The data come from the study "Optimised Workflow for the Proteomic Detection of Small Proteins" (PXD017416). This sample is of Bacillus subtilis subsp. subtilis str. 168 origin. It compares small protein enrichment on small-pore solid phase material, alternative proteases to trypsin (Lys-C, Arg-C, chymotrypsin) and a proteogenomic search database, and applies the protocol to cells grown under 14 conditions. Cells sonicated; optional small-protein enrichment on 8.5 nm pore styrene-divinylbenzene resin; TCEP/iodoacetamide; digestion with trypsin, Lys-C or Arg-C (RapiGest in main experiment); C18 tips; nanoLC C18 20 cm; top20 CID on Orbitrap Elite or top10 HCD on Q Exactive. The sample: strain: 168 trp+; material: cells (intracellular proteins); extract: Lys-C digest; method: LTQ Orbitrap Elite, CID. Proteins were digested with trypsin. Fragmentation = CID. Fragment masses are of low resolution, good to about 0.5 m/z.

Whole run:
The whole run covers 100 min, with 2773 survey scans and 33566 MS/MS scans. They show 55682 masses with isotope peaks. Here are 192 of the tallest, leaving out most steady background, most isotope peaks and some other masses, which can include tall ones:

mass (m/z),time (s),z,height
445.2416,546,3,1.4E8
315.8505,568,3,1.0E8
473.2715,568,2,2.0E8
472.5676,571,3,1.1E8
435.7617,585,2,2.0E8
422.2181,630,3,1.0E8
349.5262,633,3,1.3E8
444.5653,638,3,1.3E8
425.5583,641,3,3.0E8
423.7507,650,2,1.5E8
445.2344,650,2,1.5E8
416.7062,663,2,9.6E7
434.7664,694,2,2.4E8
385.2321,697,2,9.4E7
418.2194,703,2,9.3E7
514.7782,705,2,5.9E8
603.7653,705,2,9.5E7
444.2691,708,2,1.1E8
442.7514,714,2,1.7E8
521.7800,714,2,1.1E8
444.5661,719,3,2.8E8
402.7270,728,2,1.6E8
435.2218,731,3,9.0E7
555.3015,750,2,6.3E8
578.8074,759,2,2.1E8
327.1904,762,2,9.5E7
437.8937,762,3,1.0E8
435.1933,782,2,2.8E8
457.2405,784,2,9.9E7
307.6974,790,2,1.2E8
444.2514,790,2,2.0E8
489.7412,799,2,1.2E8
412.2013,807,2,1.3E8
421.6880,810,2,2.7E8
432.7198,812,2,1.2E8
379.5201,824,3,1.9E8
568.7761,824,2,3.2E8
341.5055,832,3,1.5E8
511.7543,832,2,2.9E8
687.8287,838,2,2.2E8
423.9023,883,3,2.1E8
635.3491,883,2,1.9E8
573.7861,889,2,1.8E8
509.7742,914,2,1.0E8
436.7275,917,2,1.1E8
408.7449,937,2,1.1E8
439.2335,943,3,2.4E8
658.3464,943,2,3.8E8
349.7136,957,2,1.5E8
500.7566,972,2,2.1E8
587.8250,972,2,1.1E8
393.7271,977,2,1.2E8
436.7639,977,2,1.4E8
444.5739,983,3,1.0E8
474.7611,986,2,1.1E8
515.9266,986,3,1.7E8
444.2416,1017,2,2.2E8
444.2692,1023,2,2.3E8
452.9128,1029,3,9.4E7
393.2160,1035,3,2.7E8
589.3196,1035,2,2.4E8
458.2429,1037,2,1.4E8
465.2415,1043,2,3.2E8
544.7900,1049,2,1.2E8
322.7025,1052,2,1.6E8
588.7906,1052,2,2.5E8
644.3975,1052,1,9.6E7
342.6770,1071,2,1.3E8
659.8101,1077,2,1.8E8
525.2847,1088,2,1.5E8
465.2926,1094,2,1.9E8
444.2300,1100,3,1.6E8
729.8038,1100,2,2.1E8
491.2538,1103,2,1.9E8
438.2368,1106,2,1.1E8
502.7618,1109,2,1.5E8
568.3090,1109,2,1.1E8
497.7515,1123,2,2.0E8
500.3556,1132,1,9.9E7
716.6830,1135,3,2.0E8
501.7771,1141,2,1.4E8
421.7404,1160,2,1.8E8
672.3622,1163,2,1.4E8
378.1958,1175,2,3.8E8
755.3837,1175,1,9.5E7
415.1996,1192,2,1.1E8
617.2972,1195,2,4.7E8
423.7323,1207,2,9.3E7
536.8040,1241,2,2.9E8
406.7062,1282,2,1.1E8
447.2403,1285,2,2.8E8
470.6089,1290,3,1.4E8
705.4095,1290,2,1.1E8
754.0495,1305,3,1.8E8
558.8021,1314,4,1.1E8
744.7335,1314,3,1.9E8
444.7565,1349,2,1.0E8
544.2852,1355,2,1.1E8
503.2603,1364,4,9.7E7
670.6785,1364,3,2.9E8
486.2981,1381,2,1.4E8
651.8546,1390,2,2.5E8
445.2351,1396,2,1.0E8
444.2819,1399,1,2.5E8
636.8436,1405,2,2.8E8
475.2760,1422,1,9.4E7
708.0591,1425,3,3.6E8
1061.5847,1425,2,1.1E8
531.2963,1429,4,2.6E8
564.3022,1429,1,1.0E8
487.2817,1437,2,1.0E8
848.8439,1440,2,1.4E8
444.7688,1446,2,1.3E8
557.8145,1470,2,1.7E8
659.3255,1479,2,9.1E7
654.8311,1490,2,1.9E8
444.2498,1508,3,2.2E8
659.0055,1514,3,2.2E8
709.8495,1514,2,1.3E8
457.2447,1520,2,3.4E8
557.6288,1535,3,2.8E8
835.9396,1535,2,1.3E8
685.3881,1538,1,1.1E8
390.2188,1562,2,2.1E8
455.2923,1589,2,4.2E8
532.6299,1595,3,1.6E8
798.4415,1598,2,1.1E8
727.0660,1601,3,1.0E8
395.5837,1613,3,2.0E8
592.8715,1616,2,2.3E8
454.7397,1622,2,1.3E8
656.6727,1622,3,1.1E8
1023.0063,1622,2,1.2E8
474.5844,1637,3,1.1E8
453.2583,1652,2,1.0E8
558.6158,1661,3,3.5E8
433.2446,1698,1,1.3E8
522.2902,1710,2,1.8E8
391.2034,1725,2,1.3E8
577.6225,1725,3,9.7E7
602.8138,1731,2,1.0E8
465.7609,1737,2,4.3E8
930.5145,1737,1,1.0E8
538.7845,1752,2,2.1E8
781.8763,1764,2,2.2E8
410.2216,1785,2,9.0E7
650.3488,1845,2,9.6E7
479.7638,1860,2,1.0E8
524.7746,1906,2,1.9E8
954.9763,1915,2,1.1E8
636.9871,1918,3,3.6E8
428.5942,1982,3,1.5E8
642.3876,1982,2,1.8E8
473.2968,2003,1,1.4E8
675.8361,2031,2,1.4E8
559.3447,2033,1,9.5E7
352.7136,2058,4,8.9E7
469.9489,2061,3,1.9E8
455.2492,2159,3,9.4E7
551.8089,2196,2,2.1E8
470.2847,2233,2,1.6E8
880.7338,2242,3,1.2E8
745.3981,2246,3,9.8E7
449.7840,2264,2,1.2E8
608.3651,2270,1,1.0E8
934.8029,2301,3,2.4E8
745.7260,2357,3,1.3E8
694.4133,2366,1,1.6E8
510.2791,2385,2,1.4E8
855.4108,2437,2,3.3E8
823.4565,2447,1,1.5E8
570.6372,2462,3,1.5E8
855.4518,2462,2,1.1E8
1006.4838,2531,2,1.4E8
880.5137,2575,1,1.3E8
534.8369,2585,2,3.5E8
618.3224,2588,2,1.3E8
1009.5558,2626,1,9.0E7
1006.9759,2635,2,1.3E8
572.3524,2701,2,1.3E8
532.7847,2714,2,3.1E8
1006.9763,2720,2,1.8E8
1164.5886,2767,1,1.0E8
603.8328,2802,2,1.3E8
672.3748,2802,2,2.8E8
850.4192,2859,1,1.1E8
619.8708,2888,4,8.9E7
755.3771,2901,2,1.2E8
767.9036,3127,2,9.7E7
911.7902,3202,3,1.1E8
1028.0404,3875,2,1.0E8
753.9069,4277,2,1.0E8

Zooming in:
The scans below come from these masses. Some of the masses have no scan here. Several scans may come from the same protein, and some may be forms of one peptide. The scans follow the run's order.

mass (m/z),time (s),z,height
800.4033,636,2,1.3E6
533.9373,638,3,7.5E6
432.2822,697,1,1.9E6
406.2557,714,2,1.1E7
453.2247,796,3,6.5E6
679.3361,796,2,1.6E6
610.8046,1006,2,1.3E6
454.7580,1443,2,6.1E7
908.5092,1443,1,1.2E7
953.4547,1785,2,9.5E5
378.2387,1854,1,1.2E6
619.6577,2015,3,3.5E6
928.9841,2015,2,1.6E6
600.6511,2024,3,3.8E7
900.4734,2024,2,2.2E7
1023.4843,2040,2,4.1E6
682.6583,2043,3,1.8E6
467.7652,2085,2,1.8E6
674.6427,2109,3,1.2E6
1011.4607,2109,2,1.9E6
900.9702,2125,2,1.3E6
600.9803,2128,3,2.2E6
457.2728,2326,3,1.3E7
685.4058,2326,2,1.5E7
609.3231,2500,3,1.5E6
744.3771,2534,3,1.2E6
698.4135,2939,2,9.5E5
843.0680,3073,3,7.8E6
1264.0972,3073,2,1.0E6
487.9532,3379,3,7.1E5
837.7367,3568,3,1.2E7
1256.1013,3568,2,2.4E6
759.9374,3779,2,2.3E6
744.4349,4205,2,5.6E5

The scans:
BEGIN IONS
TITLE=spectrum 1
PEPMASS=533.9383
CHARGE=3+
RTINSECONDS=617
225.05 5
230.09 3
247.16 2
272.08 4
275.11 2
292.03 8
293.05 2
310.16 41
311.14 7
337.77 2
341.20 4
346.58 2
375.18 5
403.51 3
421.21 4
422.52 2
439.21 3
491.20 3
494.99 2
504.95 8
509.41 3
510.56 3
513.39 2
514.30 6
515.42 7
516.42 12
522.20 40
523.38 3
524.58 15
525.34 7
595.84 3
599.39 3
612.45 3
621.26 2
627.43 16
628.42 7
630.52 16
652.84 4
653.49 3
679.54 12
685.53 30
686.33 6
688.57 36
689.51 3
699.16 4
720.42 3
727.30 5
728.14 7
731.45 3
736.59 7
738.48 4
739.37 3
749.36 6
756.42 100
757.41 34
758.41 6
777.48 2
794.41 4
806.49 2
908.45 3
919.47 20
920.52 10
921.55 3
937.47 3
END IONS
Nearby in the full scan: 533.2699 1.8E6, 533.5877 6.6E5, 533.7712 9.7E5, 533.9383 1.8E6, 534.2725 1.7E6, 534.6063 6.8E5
Sequences that fit: unassigned

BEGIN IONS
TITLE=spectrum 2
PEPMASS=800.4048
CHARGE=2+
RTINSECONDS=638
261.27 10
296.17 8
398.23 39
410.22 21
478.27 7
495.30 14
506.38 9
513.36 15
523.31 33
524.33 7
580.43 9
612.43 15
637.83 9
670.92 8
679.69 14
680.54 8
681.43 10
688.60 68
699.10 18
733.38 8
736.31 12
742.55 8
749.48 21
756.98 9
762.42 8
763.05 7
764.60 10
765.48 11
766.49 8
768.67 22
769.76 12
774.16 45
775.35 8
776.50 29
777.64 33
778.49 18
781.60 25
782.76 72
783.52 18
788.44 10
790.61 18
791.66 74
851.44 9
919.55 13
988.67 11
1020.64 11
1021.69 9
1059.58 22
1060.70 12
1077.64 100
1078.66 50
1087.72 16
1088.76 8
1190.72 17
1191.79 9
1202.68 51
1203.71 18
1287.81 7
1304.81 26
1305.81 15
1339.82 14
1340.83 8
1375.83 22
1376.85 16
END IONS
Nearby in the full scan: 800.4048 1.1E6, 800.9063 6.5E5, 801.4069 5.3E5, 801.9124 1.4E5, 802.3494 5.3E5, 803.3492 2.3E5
Sequences that fit: no reliable match

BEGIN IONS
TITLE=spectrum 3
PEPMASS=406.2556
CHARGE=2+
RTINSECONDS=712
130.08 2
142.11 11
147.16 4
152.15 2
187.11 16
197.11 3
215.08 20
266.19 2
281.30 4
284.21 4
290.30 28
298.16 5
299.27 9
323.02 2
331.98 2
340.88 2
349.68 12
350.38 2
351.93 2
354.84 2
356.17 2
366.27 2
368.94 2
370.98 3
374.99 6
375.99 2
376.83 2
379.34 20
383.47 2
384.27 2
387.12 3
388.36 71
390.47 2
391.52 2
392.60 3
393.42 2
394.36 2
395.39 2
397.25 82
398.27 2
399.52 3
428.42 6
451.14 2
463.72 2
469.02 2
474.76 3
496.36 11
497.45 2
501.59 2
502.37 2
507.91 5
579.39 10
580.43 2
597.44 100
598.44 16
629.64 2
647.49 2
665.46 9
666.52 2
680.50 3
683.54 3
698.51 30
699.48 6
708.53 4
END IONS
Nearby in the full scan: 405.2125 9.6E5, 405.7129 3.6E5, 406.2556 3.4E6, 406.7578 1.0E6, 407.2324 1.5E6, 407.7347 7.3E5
Sequences that fit:
  ITTVLHK - very high
Peak labels: 147.16 -> y1 | 284.21 -> y2 | 496.36 -> y4 | 597.44 -> y5 | 299.27 -> y5(2+) | 698.51 -> y6 | 349.68 -> y6(2+) | 215.08 -> b2 | 665.46 -> b6 | 379.34 -> y3-H2O | 579.39 -> y5-H2O | 290.30 -> y5-H2O(2+) | 680.50 -> y6-H2O | 197.11 -> b2-H2O | 298.16 -> b3-H2O | 647.49 -> b6-H2O | 187.11 -> a2 | 497.45 -> y4 iso1 | 598.44 -> y5 iso1 | 666.52 -> b6 iso1 | 699.48 -> y6 iso1

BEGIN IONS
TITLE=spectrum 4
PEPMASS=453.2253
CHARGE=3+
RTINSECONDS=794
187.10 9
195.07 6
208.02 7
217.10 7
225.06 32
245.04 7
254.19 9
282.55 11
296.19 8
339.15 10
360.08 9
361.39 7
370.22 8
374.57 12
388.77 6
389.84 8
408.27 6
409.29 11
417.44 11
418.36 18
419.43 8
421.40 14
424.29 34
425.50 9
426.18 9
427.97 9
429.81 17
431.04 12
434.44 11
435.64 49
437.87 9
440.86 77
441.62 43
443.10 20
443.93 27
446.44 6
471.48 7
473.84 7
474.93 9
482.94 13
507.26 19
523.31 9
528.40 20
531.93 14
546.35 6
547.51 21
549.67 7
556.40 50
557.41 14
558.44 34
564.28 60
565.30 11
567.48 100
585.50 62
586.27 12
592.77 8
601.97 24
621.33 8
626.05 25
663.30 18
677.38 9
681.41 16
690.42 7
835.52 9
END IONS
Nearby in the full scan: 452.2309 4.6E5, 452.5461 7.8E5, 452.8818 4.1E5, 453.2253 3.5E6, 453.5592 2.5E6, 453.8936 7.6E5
Sequences that fit:
  SHANIGTIGHVDH - very high
Peak labels: 370.22 -> y3 | 507.26 -> y4 | 564.28 -> y5 | 677.38 -> y6 | 339.15 -> y6(2+) | 389.84 -> y7(2+) | 835.52 -> y8 | 418.36 -> y8(2+) | 474.93 -> y9(2+) | 531.93 -> y10(2+) | 567.48 -> y11(2+) | 424.29 -> y12(3+) | 225.06 -> b2 | 296.19 -> b3 | 523.31 -> b5 | 681.41 -> b7 | 426.18 -> b9(2+) | 601.97 -> b12(2+) | 546.35 -> y5-H2O | 388.77 -> b8-H2O(2+) | 592.77 -> b12-H2O(2+) | 565.30 -> y5 iso1

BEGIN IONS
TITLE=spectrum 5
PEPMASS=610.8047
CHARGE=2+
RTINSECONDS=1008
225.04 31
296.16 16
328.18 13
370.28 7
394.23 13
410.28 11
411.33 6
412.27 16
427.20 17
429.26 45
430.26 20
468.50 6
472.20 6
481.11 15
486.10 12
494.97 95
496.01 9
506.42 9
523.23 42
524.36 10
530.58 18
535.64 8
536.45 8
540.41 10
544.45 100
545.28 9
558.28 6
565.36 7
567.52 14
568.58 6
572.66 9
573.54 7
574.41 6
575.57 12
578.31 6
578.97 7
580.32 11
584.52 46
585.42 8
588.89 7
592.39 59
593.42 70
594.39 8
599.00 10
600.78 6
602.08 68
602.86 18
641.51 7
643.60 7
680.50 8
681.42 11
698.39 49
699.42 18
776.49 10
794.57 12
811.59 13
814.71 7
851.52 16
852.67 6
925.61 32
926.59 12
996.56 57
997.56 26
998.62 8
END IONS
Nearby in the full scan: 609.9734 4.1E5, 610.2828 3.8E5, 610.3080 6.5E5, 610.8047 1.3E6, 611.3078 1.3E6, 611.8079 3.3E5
Compared with scan 4, this peptide measures about 137.06 Da lighter. The peaks in common include that scan's b2, b3, b5 and b7. Shifted by that mass: that scan's y4 to 370.28 (y3 here), y5 to 427.20 (y4 here), y6 to 540.41 (y5 here), y8 to 698.39 (y7 here).
Sequences that fit:
  SHANIGTIGHVD - very high
Peak labels: 370.28 -> y3 | 427.20 -> y4 | 540.41 -> y5 | 641.51 -> y6 | 698.39 -> y7 | 811.59 -> y8 | 925.61 -> y9 | 996.56 -> y10 | 567.52 -> y11(2+) | 225.04 -> b2 | 296.16 -> b3 | 410.28 -> b4 | 523.23 -> b5 | 580.32 -> b6 | 681.42 -> b7 | 794.57 -> b8 | 851.52 -> b9 | 494.97 -> b10(2+) | 544.45 -> b11(2+) | 558.28 -> y11-H2O(2+) | 776.49 -> b8-H2O | 602.08 -> precursor-H2O(2+) | 524.36 -> b5 iso1 | 699.42 -> y7 iso1 | 852.67 -> b9 iso1 | 926.59 -> y9 iso1 | 997.56 -> y10 iso1

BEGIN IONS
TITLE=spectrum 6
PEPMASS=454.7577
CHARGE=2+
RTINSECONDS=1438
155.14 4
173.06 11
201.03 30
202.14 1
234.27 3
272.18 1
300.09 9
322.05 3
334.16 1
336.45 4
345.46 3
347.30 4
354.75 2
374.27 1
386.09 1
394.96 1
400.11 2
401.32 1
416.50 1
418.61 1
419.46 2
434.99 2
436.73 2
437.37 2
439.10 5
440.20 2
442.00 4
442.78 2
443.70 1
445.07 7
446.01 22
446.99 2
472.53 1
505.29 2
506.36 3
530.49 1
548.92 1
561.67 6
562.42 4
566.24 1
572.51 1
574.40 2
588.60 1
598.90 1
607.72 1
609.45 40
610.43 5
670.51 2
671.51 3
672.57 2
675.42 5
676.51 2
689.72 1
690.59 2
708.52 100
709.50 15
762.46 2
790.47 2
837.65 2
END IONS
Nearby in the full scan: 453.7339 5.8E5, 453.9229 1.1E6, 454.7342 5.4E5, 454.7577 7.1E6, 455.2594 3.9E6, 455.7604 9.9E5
Sequences that fit:
  AEVYVLSK - very high
Peak labels: 234.27 -> y2 | 347.30 -> y3 | 609.45 -> y5 | 708.52 -> y6 | 354.75 -> y6(2+) | 419.46 -> y7(2+) | 201.03 -> b2 | 300.09 -> b3 | 675.42 -> b6 | 173.06 -> a2 | 446.01 -> precursor-H2O(2+) | 610.43 -> y5 iso1 | 676.51 -> b6 iso1 | 709.50 -> y6 iso1

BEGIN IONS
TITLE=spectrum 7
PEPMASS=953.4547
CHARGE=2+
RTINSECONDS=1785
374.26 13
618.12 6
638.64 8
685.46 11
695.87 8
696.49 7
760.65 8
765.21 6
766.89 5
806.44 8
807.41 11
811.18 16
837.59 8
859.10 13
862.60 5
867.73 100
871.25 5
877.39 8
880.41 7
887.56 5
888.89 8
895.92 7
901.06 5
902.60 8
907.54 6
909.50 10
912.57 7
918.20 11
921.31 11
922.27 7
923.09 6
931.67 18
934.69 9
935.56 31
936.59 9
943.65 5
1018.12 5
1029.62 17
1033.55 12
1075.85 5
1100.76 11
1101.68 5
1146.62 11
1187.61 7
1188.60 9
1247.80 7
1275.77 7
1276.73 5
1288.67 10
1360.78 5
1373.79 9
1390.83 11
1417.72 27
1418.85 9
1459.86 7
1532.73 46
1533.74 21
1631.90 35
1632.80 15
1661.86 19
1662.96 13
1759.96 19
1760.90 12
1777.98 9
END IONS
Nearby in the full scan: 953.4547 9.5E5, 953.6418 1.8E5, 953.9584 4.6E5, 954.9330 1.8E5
Sequences that fit:
  GDITEDELRASTEDVQK - very high
Peak labels: 374.26 -> y3 | 806.44 -> y7 | 877.39 -> y8 | 1033.55 -> y9 | 1146.62 -> y10 | 1275.77 -> y11 | 638.64 -> y11(2+) | 1390.83 -> y12 | 695.87 -> y12(2+) | 811.18 -> y14(2+) | 867.73 -> y15(2+) | 1029.62 -> b9 | 1100.76 -> b10 | 1187.61 -> b11 | 1288.67 -> b12 | 1417.72 -> b13 | 1532.73 -> b14 | 766.89 -> b14(2+) | 1631.90 -> b15 | 1759.96 -> b16 | 1373.79 -> y12-NH3 | 760.65 -> y13(2+) or b7 | 1101.68 -> b10 iso1 | 1276.73 -> y11 iso1 | 1418.85 -> b13 iso1 | 1533.74 -> b14 iso1 | 1632.80 -> b15 iso1 | 1760.90 -> b16 iso1

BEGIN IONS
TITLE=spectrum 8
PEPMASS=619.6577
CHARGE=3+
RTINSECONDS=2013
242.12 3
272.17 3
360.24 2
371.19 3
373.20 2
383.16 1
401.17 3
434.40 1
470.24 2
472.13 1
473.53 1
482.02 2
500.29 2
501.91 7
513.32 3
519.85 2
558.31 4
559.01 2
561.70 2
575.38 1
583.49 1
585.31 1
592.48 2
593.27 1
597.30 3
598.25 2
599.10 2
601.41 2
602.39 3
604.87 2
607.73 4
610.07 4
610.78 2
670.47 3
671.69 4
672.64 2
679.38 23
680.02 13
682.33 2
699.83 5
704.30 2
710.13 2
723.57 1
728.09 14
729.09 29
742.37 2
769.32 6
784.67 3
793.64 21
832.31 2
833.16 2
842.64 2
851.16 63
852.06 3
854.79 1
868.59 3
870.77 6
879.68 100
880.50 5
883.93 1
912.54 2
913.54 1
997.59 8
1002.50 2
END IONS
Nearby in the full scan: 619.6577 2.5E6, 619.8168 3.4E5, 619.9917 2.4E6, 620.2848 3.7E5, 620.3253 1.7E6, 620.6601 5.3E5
Sequences that fit:
  VGDEVEIIGLQEE[+57.0215]NKK - low
  VGDEVEIIGLQE[+57.0215]ENKK - very low
  VGDEVEIIGLQEENK[+57.0215]K - very low
The peaks do not settle the modification site.
Peak labels under the best match: 704.30 -> y5 | 832.31 -> y6 | 1002.50 -> y8 | 501.91 -> y8(2+) | 679.38 -> y11(2+) | 729.09 -> y12(2+) | 793.64 -> y13(2+) | 851.16 -> y14(2+) | 879.68 -> y15(2+) | 272.17 -> b3 | 401.17 -> b4 | 742.37 -> b7 | 513.32 -> b10(2+)

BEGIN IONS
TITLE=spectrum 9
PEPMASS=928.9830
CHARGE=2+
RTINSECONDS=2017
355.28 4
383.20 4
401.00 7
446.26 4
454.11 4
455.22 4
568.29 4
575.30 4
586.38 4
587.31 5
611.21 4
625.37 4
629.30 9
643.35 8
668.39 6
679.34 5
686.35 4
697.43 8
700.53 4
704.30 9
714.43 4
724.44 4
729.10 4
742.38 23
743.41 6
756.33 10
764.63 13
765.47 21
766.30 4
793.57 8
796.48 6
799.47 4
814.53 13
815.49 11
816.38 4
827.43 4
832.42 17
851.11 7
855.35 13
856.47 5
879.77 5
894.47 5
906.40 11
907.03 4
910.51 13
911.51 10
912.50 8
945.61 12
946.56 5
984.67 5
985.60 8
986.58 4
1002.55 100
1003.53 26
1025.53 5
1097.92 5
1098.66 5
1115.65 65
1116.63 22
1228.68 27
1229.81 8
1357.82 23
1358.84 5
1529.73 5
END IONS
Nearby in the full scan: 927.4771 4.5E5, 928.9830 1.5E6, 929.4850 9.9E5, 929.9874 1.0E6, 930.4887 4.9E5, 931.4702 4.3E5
Sequences that fit:
  VGDEVEIIGLQEE[+57.0215]NKK - very low
  VGDEVEIIGLQEENK[+57.0215]K - very low
  VGDEVEIIGLQEENKK[+57.0215] - very low
  VGDEVEIIGLQE[+57.0215]ENKK - very low
The peaks do not settle the modification site.
Peak labels under the best match: 575.30 -> y4 | 704.30 -> y5 | 832.42 -> y6 | 945.61 -> y7 | 1002.55 -> y8 | 1115.65 -> y9 | 1228.68 -> y10 | 1357.82 -> y11 | 679.34 -> y11(2+) | 729.10 -> y12(2+) | 793.57 -> y13(2+) | 851.11 -> y14(2+) | 629.30 -> b6 | 742.38 -> b7 | 855.35 -> b8 | 912.50 -> b9 | 1025.53 -> b10 | 686.35 -> y5-H2O | 984.67 -> y8-H2O | 985.60 -> y8-NH3 | 1098.66 -> y9-NH3 | 383.20 -> b4-H2O | 611.21 -> b6-H2O | 724.44 -> b7-H2O | 894.47 -> b9-H2O | 714.43 -> a7 | 827.43 -> a8 | 743.41 -> b7 iso1 | 856.47 -> b8 iso1 | 946.56 -> y7 iso1 | 986.58 -> y8-NH3 iso1 | 1003.53 -> y8 iso1 | 1116.63 -> y9 iso1 | 1229.81 -> y10 iso1 | 1358.84 -> y11 iso1

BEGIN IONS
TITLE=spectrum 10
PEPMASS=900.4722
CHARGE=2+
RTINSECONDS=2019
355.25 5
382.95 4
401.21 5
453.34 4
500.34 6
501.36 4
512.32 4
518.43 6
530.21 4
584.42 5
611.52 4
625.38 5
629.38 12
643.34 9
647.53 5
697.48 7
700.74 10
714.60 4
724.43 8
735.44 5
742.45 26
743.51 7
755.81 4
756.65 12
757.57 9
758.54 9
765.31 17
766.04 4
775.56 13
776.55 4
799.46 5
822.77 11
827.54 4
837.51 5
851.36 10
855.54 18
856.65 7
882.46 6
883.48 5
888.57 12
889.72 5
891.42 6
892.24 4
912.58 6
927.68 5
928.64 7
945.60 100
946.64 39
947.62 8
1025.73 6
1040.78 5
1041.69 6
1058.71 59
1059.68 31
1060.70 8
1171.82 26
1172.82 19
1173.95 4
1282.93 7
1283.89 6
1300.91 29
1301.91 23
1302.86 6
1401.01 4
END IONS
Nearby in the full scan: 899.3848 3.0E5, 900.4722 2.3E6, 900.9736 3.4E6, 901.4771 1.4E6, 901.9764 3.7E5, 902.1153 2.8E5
Sequences that fit:
  VGDEVEIIGLQEENKK - very high
Peak labels: 518.43 -> y4 | 647.53 -> y5 | 775.56 -> y6 | 888.57 -> y7 | 945.60 -> y8 | 1058.71 -> y9 | 1171.82 -> y10 | 1300.91 -> y11 | 700.74 -> y12(2+) | 765.31 -> y13(2+) | 822.77 -> y14(2+) | 851.36 -> y15(2+) | 401.21 -> b4 | 629.38 -> b6 | 742.45 -> b7 | 855.54 -> b8 | 912.58 -> b9 | 1025.73 -> b10 | 758.54 -> y6-NH3 | 928.64 -> y8-NH3 | 1041.69 -> y9-NH3 | 724.43 -> b7-H2O | 837.51 -> b8-H2O | 714.60 -> a7 | 743.51 -> b7 iso1 | 776.55 -> y6 iso1 | 856.65 -> b8 iso1 | 889.72 -> y7 iso1 | 946.64 -> y8 iso1 | 1059.68 -> y9 iso1 | 1172.82 -> y10 iso1 | 1301.91 -> y11 iso1

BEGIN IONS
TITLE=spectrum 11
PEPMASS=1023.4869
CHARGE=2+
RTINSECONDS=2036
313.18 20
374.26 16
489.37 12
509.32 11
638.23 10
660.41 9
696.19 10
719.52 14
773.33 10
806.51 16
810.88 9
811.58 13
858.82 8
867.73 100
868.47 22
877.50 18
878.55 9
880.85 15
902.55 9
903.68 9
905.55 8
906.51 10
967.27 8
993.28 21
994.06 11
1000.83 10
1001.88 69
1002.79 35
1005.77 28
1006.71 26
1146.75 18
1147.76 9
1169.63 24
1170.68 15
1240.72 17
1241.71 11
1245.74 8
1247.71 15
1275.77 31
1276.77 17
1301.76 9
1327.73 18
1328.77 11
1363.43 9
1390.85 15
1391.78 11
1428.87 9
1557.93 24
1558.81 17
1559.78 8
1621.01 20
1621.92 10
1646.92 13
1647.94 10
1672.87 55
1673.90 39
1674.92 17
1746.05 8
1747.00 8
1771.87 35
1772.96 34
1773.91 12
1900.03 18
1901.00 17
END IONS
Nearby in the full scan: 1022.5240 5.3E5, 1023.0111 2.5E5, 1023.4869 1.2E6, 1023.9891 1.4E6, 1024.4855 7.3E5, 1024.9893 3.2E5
Against scan 7, this peptide measures about 140.06 Da heavier. Shared peaks include that scan's y3, y7, y8, y10, y11, y12, y12(2+) and y15(2+). Moved by the same mass: scan 7's b9 to 1169.63 (b10 here), b10 to 1240.72 (b11 here), b11 to 1327.73 (b12 here), b12 to 1428.87 (b13 here), b13 to 1557.93 (b14 here).
Sequences that fit:
  [+26.0157]-NGDITEDELRASTEDVQK - high
Peak labels: 374.26 -> y3 | 489.37 -> y4 | 719.52 -> y6 | 806.51 -> y7 | 877.50 -> y8 | 1146.75 -> y10 | 1275.77 -> y11 | 1390.85 -> y12 | 696.19 -> y12(2+) | 1621.01 -> y14 | 867.73 -> y15(2+) | 313.18 -> b3 | 1169.63 -> b10 | 1240.72 -> b11 | 1327.73 -> b12 | 1428.87 -> b13 | 1557.93 -> b14 | 1672.87 -> b15 | 1771.87 -> b16 | 1900.03 -> b17 | 509.32 -> b5-H2O | 878.55 -> y8 iso1 | 1147.76 -> y10 iso1 | 1170.68 -> b10 iso1 | 1241.71 -> b11 iso1 | 1276.77 -> y11 iso1 | 1328.77 -> b12 iso1 | 1391.78 -> y12 iso1 | 1558.81 -> b14 iso1 | 1621.92 -> y14 iso1 | 1673.90 -> b15 iso1 | 1772.96 -> b16 iso1 | 1901.00 -> b17 iso1

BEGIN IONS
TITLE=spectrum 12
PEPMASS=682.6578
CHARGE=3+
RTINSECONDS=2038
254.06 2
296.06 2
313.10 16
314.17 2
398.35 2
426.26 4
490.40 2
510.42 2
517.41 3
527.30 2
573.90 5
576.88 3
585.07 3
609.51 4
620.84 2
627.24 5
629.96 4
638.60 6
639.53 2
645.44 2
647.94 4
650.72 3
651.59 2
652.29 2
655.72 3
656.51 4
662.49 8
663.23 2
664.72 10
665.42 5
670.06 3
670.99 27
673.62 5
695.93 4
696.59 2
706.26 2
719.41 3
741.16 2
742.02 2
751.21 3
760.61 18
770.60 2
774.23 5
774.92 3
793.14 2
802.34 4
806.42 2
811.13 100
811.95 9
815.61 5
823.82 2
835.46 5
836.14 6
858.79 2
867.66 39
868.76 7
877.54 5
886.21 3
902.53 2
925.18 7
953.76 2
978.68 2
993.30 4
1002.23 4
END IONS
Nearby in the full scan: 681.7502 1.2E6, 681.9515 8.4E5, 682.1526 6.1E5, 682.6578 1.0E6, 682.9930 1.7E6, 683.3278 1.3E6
Same neutral mass as scan 11, in a different charge state and at about the same time. Shared peaks include scan 11's b3, y6, y7, y12(2+) and y15(2+).
Sequences that fit:
  [+26.0157]-NGDITEDELRASTEDVQK - high
Peak labels: 719.41 -> y6 | 806.42 -> y7 | 517.41 -> y9(2+) | 573.90 -> y10(2+) | 695.93 -> y12(2+) | 760.61 -> y13(2+) | 811.13 -> y14(2+) | 867.66 -> y15(2+) | 925.18 -> y16(2+) | 313.10 -> b3 | 426.26 -> b4 | 527.30 -> b5 | 664.72 -> b12(2+)

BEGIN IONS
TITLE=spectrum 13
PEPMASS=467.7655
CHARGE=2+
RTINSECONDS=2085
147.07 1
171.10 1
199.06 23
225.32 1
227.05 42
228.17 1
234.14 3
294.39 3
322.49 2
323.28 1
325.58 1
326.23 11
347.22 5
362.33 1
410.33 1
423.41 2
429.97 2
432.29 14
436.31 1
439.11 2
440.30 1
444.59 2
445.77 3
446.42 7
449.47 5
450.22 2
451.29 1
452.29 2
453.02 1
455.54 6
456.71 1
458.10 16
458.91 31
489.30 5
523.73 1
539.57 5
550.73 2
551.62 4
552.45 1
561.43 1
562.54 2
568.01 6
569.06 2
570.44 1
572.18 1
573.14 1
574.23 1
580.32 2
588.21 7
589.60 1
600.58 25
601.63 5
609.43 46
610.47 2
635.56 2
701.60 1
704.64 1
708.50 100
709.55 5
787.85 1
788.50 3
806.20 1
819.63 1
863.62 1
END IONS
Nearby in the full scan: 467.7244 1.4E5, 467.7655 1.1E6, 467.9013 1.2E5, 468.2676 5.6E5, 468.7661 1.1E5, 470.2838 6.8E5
Sequences that fit: none found

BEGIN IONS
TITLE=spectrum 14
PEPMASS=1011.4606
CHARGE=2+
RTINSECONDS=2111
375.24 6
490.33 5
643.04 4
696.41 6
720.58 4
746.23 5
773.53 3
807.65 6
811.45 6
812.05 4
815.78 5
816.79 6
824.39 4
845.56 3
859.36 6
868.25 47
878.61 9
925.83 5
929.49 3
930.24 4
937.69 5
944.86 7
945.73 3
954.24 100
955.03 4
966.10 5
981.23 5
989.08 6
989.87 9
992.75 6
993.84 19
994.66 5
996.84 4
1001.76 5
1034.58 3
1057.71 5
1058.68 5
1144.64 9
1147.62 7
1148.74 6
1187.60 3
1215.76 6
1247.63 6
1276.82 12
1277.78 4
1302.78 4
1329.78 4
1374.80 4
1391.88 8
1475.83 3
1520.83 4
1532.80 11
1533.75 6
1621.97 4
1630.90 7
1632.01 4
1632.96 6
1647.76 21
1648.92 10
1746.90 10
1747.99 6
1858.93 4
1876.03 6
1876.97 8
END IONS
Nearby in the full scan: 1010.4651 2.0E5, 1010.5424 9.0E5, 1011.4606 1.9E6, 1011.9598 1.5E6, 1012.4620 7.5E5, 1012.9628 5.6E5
Against scan 7, this peptide measures about 116.01 Da heavier. Shifted by that mass: scan 7's b16 to 1876.03 (b17 here), y3 to 490.33 (y4 here), y11 to 1391.88 (y12 here).
Sequences that fit:
  N[+0.9840]GDITEDELRASTEDVQ[+0.9840]K - high
Peak labels: 375.24 -> y3 | 490.33 -> y4 | 720.58 -> y6 | 807.65 -> y7 | 878.61 -> y8 | 1034.58 -> y9 | 1147.62 -> y10 | 1276.82 -> y11 | 1391.88 -> y12 | 1520.83 -> y13 | 1621.97 -> y14 | 868.25 -> y15(2+) | 954.24 -> y17(2+) | 746.23 -> b7 | 1144.64 -> b10 | 1215.76 -> b11 | 1302.78 -> b12 | 1532.80 -> b14 | 1647.76 -> b15 | 1746.90 -> b16 | 1876.03 -> b17 | 1374.80 -> y12-NH3 | 1630.90 -> b15-NH3 | 1858.93 -> b17-NH3 | 1187.60 -> a11 | 1277.78 -> y11 iso1 | 1533.75 -> b14 iso1 | 1632.01 -> b15-NH3 iso1 | 1648.92 -> b15 iso1 | 1747.99 -> b16 iso1 | 1876.97 -> b17 iso1

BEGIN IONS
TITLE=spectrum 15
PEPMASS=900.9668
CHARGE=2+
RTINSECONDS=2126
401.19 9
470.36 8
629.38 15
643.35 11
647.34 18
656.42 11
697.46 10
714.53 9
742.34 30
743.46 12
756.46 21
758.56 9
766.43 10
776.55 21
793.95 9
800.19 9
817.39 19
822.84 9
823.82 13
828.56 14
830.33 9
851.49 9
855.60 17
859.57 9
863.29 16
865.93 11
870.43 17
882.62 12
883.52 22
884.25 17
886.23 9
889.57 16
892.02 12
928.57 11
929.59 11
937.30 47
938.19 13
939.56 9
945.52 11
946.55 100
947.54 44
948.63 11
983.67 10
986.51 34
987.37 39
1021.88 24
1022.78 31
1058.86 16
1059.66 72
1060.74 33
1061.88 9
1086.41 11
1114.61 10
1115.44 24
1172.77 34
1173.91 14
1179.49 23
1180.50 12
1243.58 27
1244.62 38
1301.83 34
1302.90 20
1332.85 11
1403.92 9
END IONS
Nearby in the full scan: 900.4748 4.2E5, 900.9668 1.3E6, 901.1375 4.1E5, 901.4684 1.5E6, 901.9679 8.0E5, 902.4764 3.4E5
Compared with scan 10, the neutral mass is about 0.99 Da heavier. Recurring here: scan 10's b4, b6, b7, b8, y5 and y15(2+).
Sequences that fit:
  VGDEVEIIGLQ[+0.9840]EENKK - high
  VGDEVEIIGLQEEN[+0.9840]KK - very low
The peaks do not settle the modification site.
Peak labels under the best match: 647.34 -> y5 | 776.55 -> y6 | 889.57 -> y7 | 946.55 -> y8 | 1059.66 -> y9 | 1172.77 -> y10 | 1301.83 -> y11 | 851.49 -> y15(2+) | 401.19 -> b4 | 629.38 -> b6 | 742.34 -> b7 | 855.60 -> b8 | 928.57 -> y8-H2O | 714.53 -> a7 | 892.02 -> precursor-H2O(2+) | 743.46 -> b7 iso1 | 947.54 -> y8 iso1 | 1060.74 -> y9 iso1 | 1173.91 -> y10 iso1 | 1302.90 -> y11 iso1

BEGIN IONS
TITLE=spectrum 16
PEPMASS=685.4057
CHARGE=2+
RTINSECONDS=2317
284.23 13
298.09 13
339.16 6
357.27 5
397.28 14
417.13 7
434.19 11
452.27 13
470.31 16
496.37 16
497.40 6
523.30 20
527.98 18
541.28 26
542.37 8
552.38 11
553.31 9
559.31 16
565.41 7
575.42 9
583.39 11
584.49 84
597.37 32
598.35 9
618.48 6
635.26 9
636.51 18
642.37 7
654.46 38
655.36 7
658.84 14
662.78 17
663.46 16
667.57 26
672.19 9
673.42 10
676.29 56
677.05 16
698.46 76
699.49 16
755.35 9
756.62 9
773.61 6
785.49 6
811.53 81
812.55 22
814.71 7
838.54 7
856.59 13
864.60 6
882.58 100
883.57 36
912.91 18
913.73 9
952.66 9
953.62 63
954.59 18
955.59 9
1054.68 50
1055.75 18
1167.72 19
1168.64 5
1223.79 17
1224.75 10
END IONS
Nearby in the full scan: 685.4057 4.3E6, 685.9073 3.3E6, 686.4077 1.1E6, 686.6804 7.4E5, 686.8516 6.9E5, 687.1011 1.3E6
Against scan 3, this peptide measures about 558.30 Da heavier. Recurring here: that scan's y2, y4, y5 and y6. Moved by the same mass: scan 3's b2 to 773.61 (b8 here), b6 to 1223.79 (b12 here).
Sequences that fit:
  TTLTAAITTVLHK - very high
Peak labels: 284.23 -> y2 | 397.28 -> y3 | 496.37 -> y4 | 597.37 -> y5 | 698.46 -> y6 | 811.53 -> y7 | 882.58 -> y8 | 953.62 -> y9 | 1054.68 -> y10 | 527.98 -> y10(2+) | 1167.72 -> y11 | 584.49 -> y11(2+) | 417.13 -> b4 | 559.31 -> b6 | 773.61 -> b8 | 1223.79 -> b12 | 864.60 -> y8-H2O | 470.31 -> b5-H2O | 541.28 -> b6-H2O | 654.46 -> b7-H2O | 856.59 -> b9-H2O | 676.29 -> precursor-H2O(2+) | 497.40 -> y4 iso1 | 598.35 -> y5 iso1 | 655.36 -> b7-H2O iso1 | 699.49 -> y6 iso1 | 812.55 -> y7 iso1 | 883.57 -> y8 iso1 | 954.59 -> y9 iso1 | 1055.75 -> y10 iso1 | 1168.64 -> y11 iso1 | 1224.75 -> b12 iso1

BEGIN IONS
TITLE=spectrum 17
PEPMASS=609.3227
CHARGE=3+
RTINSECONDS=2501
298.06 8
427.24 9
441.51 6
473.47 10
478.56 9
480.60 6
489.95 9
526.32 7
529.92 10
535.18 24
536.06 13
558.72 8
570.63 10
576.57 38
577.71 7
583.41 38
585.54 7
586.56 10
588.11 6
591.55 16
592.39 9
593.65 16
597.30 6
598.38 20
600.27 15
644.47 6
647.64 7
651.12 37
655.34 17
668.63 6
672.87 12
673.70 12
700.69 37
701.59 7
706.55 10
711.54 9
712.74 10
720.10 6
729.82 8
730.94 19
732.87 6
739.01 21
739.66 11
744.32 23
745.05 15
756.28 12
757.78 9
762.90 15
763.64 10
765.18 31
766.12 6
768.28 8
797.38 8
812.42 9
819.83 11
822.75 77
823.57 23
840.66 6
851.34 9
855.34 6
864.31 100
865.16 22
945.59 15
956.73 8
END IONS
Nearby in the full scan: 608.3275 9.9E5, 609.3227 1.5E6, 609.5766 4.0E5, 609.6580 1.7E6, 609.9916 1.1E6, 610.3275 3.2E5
Against scan 10, the neutral mass is about 26.02 Da heavier. Shared peaks include that scan's y8, y12(2+), y13(2+), y14(2+) and y15(2+). Moved by the same mass: that scan's b4 to 427.24, b6 to 655.34, b7 to 768.28.
Sequences that fit:
  [+26.0157]-VGDEVEIIGLQEENKK - moderate
Peak labels: 945.59 -> y8 | 473.47 -> y8(2+) | 529.92 -> y9(2+) | 586.56 -> y10(2+) | 651.12 -> y11(2+) | 700.69 -> y12(2+) | 765.18 -> y13(2+) | 822.75 -> y14(2+) | 851.34 -> y15(2+) | 298.06 -> b3 | 427.24 -> b4 | 655.34 -> b6 | 768.28 -> b7 | 441.51 -> b8(2+) | 840.66 -> b15(2+)

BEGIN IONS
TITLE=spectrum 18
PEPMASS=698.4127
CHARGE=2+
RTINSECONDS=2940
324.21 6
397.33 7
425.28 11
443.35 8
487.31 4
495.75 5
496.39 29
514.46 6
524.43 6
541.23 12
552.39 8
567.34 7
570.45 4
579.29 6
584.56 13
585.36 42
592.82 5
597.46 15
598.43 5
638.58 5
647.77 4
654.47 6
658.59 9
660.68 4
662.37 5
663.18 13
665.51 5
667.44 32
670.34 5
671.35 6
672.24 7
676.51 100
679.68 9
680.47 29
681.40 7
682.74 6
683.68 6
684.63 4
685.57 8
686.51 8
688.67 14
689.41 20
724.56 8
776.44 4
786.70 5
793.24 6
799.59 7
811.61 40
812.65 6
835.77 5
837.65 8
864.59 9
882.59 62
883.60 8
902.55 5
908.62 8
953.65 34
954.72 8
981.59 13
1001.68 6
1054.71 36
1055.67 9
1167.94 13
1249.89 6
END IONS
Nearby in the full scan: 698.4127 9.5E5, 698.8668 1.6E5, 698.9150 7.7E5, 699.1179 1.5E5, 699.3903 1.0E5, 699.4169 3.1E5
Against scan 16, the neutral mass is about 26.01 Da heavier. The peaks in common include scan 16's y3, y5, y7, y8, y9, y10, y11 and y11(2+). Shifted by that mass: scan 16's b4 to 443.35, b6 to 585.36, b8 to 799.59, b12 to 1249.89.
Sequences that fit:
  [+26.0157]-TTLTAAITTVLHK - moderate
Peak labels: 397.33 -> y3 | 597.46 -> y5 | 811.61 -> y7 | 882.59 -> y8 | 953.65 -> y9 | 1054.71 -> y10 | 1167.94 -> y11 | 584.56 -> y11(2+) | 443.35 -> b4 | 514.46 -> b5 | 585.36 -> b6 | 799.59 -> b8 | 1249.89 -> b12 | 864.59 -> y8-H2O | 324.21 -> b3-H2O | 425.28 -> b4-H2O | 567.34 -> b6-H2O | 981.59 -> b10-H2O | 496.39 -> y4 or b5-H2O | 680.47 -> b7-H2O or y6-H2O | 689.41 -> precursor-H2O(2+) | 598.43 -> y5 iso1 | 812.65 -> y7 iso1 | 883.60 -> y8 iso1 | 954.72 -> y9 iso1 | 1055.67 -> y10 iso1

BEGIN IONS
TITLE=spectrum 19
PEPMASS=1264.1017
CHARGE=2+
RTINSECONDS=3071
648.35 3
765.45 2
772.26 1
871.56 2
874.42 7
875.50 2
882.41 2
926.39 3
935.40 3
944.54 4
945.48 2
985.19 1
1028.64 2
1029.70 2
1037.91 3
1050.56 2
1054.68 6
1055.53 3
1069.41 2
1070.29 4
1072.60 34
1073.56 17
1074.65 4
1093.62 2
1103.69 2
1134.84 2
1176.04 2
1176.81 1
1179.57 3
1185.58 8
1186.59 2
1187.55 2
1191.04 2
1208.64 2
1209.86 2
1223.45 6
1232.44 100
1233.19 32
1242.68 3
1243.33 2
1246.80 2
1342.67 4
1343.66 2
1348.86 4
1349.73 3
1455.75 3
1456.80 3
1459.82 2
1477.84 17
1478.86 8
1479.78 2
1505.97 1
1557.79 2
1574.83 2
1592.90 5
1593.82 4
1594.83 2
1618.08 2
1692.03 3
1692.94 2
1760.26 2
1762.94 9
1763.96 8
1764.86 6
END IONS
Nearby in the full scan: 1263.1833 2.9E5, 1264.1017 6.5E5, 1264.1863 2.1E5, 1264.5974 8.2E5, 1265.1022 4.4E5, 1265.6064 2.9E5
Sequences that fit:
  IFELM[+15.9949]DAVDEYIPTPERDTEK - very high
Peak labels: 648.35 -> y5 | 874.42 -> y7 | 1072.60 -> y9 | 1185.58 -> y10 | 1348.86 -> y11 | 1477.84 -> y12 | 1592.90 -> y13 | 1692.03 -> y14 | 1762.94 -> y15 | 765.45 -> b6 | 935.40 -> b8 | 1050.56 -> b9 | 1179.57 -> b10 | 1342.67 -> b11 | 1455.75 -> b12 | 1054.68 -> y9-H2O | 875.50 -> y7 iso1 | 1073.56 -> y9 iso1 | 1186.59 -> y10 iso1 | 1343.66 -> b11 iso1 | 1349.73 -> y11 iso1 | 1456.80 -> b12 iso1 | 1478.86 -> y12 iso1 | 1593.82 -> y13 iso1 | 1692.94 -> y14 iso1 | 1763.96 -> y15 iso1

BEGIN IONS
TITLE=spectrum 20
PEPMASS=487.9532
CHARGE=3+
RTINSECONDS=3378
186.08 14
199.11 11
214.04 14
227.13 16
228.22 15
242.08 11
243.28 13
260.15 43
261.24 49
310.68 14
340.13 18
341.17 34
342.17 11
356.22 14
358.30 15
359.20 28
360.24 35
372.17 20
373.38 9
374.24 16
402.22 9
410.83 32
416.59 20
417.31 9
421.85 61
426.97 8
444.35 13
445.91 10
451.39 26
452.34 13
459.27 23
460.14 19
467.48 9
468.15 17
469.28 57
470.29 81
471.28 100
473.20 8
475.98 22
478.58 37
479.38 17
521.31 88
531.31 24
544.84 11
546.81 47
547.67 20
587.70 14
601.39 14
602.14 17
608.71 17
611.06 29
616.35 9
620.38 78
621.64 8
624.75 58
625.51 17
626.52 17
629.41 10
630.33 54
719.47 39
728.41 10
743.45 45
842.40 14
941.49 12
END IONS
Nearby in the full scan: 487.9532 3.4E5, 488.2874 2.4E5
Sequences that fit:
  NVGVPYIVVFLNK - very high
Peak labels: 261.24 -> y2 | 374.24 -> y3 | 521.31 -> y4 | 620.38 -> y5 | 310.68 -> y5(2+) | 719.47 -> y6 | 360.24 -> y6(2+) | 546.81 -> y9(2+) | 624.75 -> y11(2+) | 214.04 -> b2 | 630.33 -> b6 | 743.45 -> b7 | 372.17 -> b7(2+) | 842.40 -> b8 | 421.85 -> b8(2+) | 941.49 -> b9 | 471.28 -> b9(2+) | 544.84 -> b10(2+) | 601.39 -> b11(2+) | 356.22 -> y3-H2O

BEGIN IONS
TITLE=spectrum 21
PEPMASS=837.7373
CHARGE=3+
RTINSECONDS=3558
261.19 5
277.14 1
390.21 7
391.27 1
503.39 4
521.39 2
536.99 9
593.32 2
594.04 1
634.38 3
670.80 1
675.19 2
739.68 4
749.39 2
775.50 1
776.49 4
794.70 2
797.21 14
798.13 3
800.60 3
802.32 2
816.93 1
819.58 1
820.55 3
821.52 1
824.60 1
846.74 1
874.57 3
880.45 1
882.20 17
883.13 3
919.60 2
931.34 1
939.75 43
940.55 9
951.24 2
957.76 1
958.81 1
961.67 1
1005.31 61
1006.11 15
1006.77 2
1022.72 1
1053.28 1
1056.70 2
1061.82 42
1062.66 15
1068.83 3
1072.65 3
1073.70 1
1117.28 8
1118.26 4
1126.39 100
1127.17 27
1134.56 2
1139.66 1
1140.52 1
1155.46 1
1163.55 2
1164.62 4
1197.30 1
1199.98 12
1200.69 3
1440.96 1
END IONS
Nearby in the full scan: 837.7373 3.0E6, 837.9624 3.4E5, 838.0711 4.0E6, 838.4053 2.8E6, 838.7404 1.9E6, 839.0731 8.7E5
Compared with scan 19, the neutral mass is about 16.00 Da lighter. Recurring here: scan 19's y7 and y9. Moved by the same mass: scan 19's b6 to 749.39, b10 to 1163.55.
Sequences that fit:
  IFELMDAVDEYIPTPERDTEK - very high
Peak labels: 874.57 -> y7 | 1072.65 -> y9 | 536.99 -> y9(2+) | 593.32 -> y10(2+) | 739.68 -> y12(2+) | 797.21 -> y13(2+) | 882.20 -> y15(2+) | 939.75 -> y16(2+) | 1005.31 -> y17(2+) | 1061.82 -> y18(2+) | 1126.39 -> y19(2+) | 1199.98 -> y20(2+) | 261.19 -> b2 | 390.21 -> b3 | 503.39 -> b4 | 634.38 -> b5 | 749.39 -> b6 | 820.55 -> b7 | 1163.55 -> b10 | 1117.28 -> y19-H2O(2+) | 391.27 -> b3 iso1 | 821.52 -> b7 iso1 | 1073.70 -> y9 iso1

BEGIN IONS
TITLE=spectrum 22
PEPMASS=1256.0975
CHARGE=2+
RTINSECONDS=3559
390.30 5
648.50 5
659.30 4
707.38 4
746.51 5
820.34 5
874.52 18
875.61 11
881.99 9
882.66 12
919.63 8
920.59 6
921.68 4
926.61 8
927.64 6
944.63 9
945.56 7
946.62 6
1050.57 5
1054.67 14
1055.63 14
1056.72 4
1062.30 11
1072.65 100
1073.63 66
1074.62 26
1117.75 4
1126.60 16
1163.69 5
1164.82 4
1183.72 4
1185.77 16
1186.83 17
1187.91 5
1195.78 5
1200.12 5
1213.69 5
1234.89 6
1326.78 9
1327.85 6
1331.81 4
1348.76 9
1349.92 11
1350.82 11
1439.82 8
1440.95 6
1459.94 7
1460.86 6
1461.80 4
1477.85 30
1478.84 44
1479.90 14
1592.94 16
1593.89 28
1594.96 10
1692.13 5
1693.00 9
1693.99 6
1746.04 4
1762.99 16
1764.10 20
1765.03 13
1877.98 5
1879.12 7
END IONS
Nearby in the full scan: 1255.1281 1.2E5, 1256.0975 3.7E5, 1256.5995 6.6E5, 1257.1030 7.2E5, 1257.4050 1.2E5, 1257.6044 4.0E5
Same neutral mass as scan 21, in a different charge state and at about the same time. The peaks in common include that scan's b3, b10, y7, y9 and y15(2+).
Sequences that fit:
  IFELMDAVDEYIPTPERDTEK - very high
Peak labels: 648.50 -> y5 | 874.52 -> y7 | 1072.65 -> y9 | 1185.77 -> y10 | 1348.76 -> y11 | 1477.85 -> y12 | 1592.94 -> y13 | 1762.99 -> y15 | 881.99 -> y15(2+) | 1877.98 -> y16 | 390.30 -> b3 | 919.63 -> b8 | 1163.69 -> b10 | 1326.78 -> b11 | 1439.82 -> b12 | 1054.67 -> y9-H2O | 1331.81 -> y11-NH3 | 1459.94 -> y12-H2O | 1746.04 -> y15-NH3 | 875.61 -> y7 iso1 | 1073.63 -> y9 iso1 | 1164.82 -> b10 iso1 | 1327.85 -> b11 iso1 | 1440.95 -> b12 iso1 | 1764.10 -> y15 iso1 | 1879.12 -> y16 iso1

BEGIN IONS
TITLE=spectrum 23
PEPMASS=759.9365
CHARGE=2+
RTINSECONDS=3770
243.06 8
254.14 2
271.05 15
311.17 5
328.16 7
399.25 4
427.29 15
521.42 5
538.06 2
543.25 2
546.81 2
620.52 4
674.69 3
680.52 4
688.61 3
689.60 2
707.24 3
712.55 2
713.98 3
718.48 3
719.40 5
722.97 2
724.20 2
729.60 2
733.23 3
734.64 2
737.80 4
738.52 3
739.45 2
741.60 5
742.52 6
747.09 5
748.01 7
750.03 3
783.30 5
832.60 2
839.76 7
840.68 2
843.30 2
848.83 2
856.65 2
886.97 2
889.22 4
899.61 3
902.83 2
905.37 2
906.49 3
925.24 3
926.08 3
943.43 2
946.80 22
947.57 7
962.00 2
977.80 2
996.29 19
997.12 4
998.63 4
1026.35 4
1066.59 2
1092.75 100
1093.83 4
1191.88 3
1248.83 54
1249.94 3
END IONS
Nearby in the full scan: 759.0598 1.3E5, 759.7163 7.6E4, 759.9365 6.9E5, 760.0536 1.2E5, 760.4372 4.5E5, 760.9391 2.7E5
Compared with scan 20, this peptide measures about 57.02 Da heavier. The peaks in common include scan 20's y4, y5 and y6. Shifted by that mass: that scan's b2 to 271.05, b8 to 899.61, b9 to 998.63.
Sequences that fit:
  [+57.0215]-NVGVPYIVVFLNK - high
Peak labels: 521.42 -> y4 | 620.52 -> y5 | 719.40 -> y6 | 1092.75 -> y9 | 1191.88 -> y10 | 1248.83 -> y11 | 674.69 -> y12(2+) | 271.05 -> b2 | 328.16 -> b3 | 427.29 -> b4 | 899.61 -> b8 | 998.63 -> b9 | 254.14 -> b2-NH3 | 311.17 -> b3-NH3 | 399.25 -> a4 | 243.06 -> a2 or y2-H2O | 1093.83 -> y9 iso1 | 1249.94 -> y11 iso1

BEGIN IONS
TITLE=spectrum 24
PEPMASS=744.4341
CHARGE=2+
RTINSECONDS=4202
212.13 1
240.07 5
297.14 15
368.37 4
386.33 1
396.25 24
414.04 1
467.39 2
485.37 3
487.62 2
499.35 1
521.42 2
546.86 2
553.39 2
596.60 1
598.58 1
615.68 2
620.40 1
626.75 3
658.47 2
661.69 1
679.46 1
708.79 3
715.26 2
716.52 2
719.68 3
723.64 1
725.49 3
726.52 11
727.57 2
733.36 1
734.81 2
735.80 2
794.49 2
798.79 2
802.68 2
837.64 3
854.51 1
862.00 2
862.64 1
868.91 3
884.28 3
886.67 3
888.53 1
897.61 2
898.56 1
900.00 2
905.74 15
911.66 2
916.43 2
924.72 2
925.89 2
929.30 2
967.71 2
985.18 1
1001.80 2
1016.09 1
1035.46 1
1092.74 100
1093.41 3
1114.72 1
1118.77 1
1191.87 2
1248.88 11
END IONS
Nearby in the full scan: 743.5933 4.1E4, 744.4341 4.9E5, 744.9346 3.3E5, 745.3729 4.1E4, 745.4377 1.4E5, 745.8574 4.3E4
Compared with scan 23, the neutral mass is about 31.00 Da lighter. Recurring here: that scan's y6, y9 and y11. Moved by the same mass: scan 23's b2 to 240.07, b3 to 297.14, b4 to 396.25.
Sequences that fit:
  [+26.0157]-NVGVPYIVVFLNK - high
Peak labels: 719.68 -> y6 | 1092.74 -> y9 | 1248.88 -> y11 | 240.07 -> b2 | 297.14 -> b3 | 396.25 -> b4 | 368.37 -> a4

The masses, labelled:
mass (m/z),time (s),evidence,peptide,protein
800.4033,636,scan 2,unassigned,-
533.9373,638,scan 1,unassigned,-
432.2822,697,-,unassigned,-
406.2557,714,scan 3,ITTVLHK,tuf
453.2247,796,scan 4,SHANIGTIGHVDH,tuf
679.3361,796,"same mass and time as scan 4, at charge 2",SHANIGTIGHVDH,tuf
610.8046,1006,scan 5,SHANIGTIGHVD,tuf
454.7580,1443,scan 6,AEVYVLSK,tuf
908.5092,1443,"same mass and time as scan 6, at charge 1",AEVYVLSK,tuf
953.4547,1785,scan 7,GDITEDELRASTEDVQK,frr
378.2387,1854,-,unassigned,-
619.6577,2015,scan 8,VGDEVEIIGLQEE[+57.0215]NKK (only a guess),"tuf, if the peptide is right"
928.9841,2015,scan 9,VGDEVEIIGLQEE[+57.0215]NKK (only a guess),"tuf, if the peptide is right"
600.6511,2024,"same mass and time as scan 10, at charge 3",VGDEVEIIGLQEENKK,tuf
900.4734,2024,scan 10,VGDEVEIIGLQEENKK,tuf
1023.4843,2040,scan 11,[+26.0157]-NGDITEDELRASTEDVQK,frr
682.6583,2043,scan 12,[+26.0157]-NGDITEDELRASTEDVQK,frr
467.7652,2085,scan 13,unassigned,-
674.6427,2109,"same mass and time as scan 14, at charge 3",N[+0.9840]GDITEDELRASTEDVQ[+0.9840]K,frr
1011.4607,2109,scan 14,N[+0.9840]GDITEDELRASTEDVQ[+0.9840]K,frr
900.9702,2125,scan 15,VGDEVEIIGLQ[+0.9840]EENKK (site uncertain),tuf
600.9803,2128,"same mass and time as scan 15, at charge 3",VGDEVEIIGLQ[+0.9840]EENKK (site uncertain),tuf
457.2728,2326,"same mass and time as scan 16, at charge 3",TTLTAAITTVLHK,tuf
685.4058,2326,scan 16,TTLTAAITTVLHK,tuf
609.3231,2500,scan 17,[+26.0157]-VGDEVEIIGLQEENKK (uncertain),"tuf, if the peptide is right"
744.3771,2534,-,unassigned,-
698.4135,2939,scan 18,[+26.0157]-TTLTAAITTVLHK (uncertain),"tuf, if the peptide is right"
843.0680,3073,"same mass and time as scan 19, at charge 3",IFELM[+15.9949]DAVDEYIPTPERDTEK,tuf
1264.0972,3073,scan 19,IFELM[+15.9949]DAVDEYIPTPERDTEK,tuf
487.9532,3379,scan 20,NVGVPYIVVFLNK,tuf
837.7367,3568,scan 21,IFELMDAVDEYIPTPERDTEK,tuf
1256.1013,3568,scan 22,IFELMDAVDEYIPTPERDTEK,tuf
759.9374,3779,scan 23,[+57.0215]-NVGVPYIVVFLNK,tuf
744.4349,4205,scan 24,[+26.0157]-NVGVPYIVVFLNK,tuf

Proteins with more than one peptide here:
- Scans 3, 4, 5, 6, 10, 15, 16, 19, 20, 21, 22, 23 and 24: 8 peptides of Elongation factor Tu (tuf, P33166). These scans cover residues 11-23, 26-38, 126-138, 190-210, 240-255 and 309-316 of its 396 residues. Scans 8, 9, 17 and 18 may belong here too.
- Scans 7, 11, 12 and 14: 2 peptides of Ribosome-recycling factor (frr, P81101). These scans cover residues 145-162 of its 185 residues.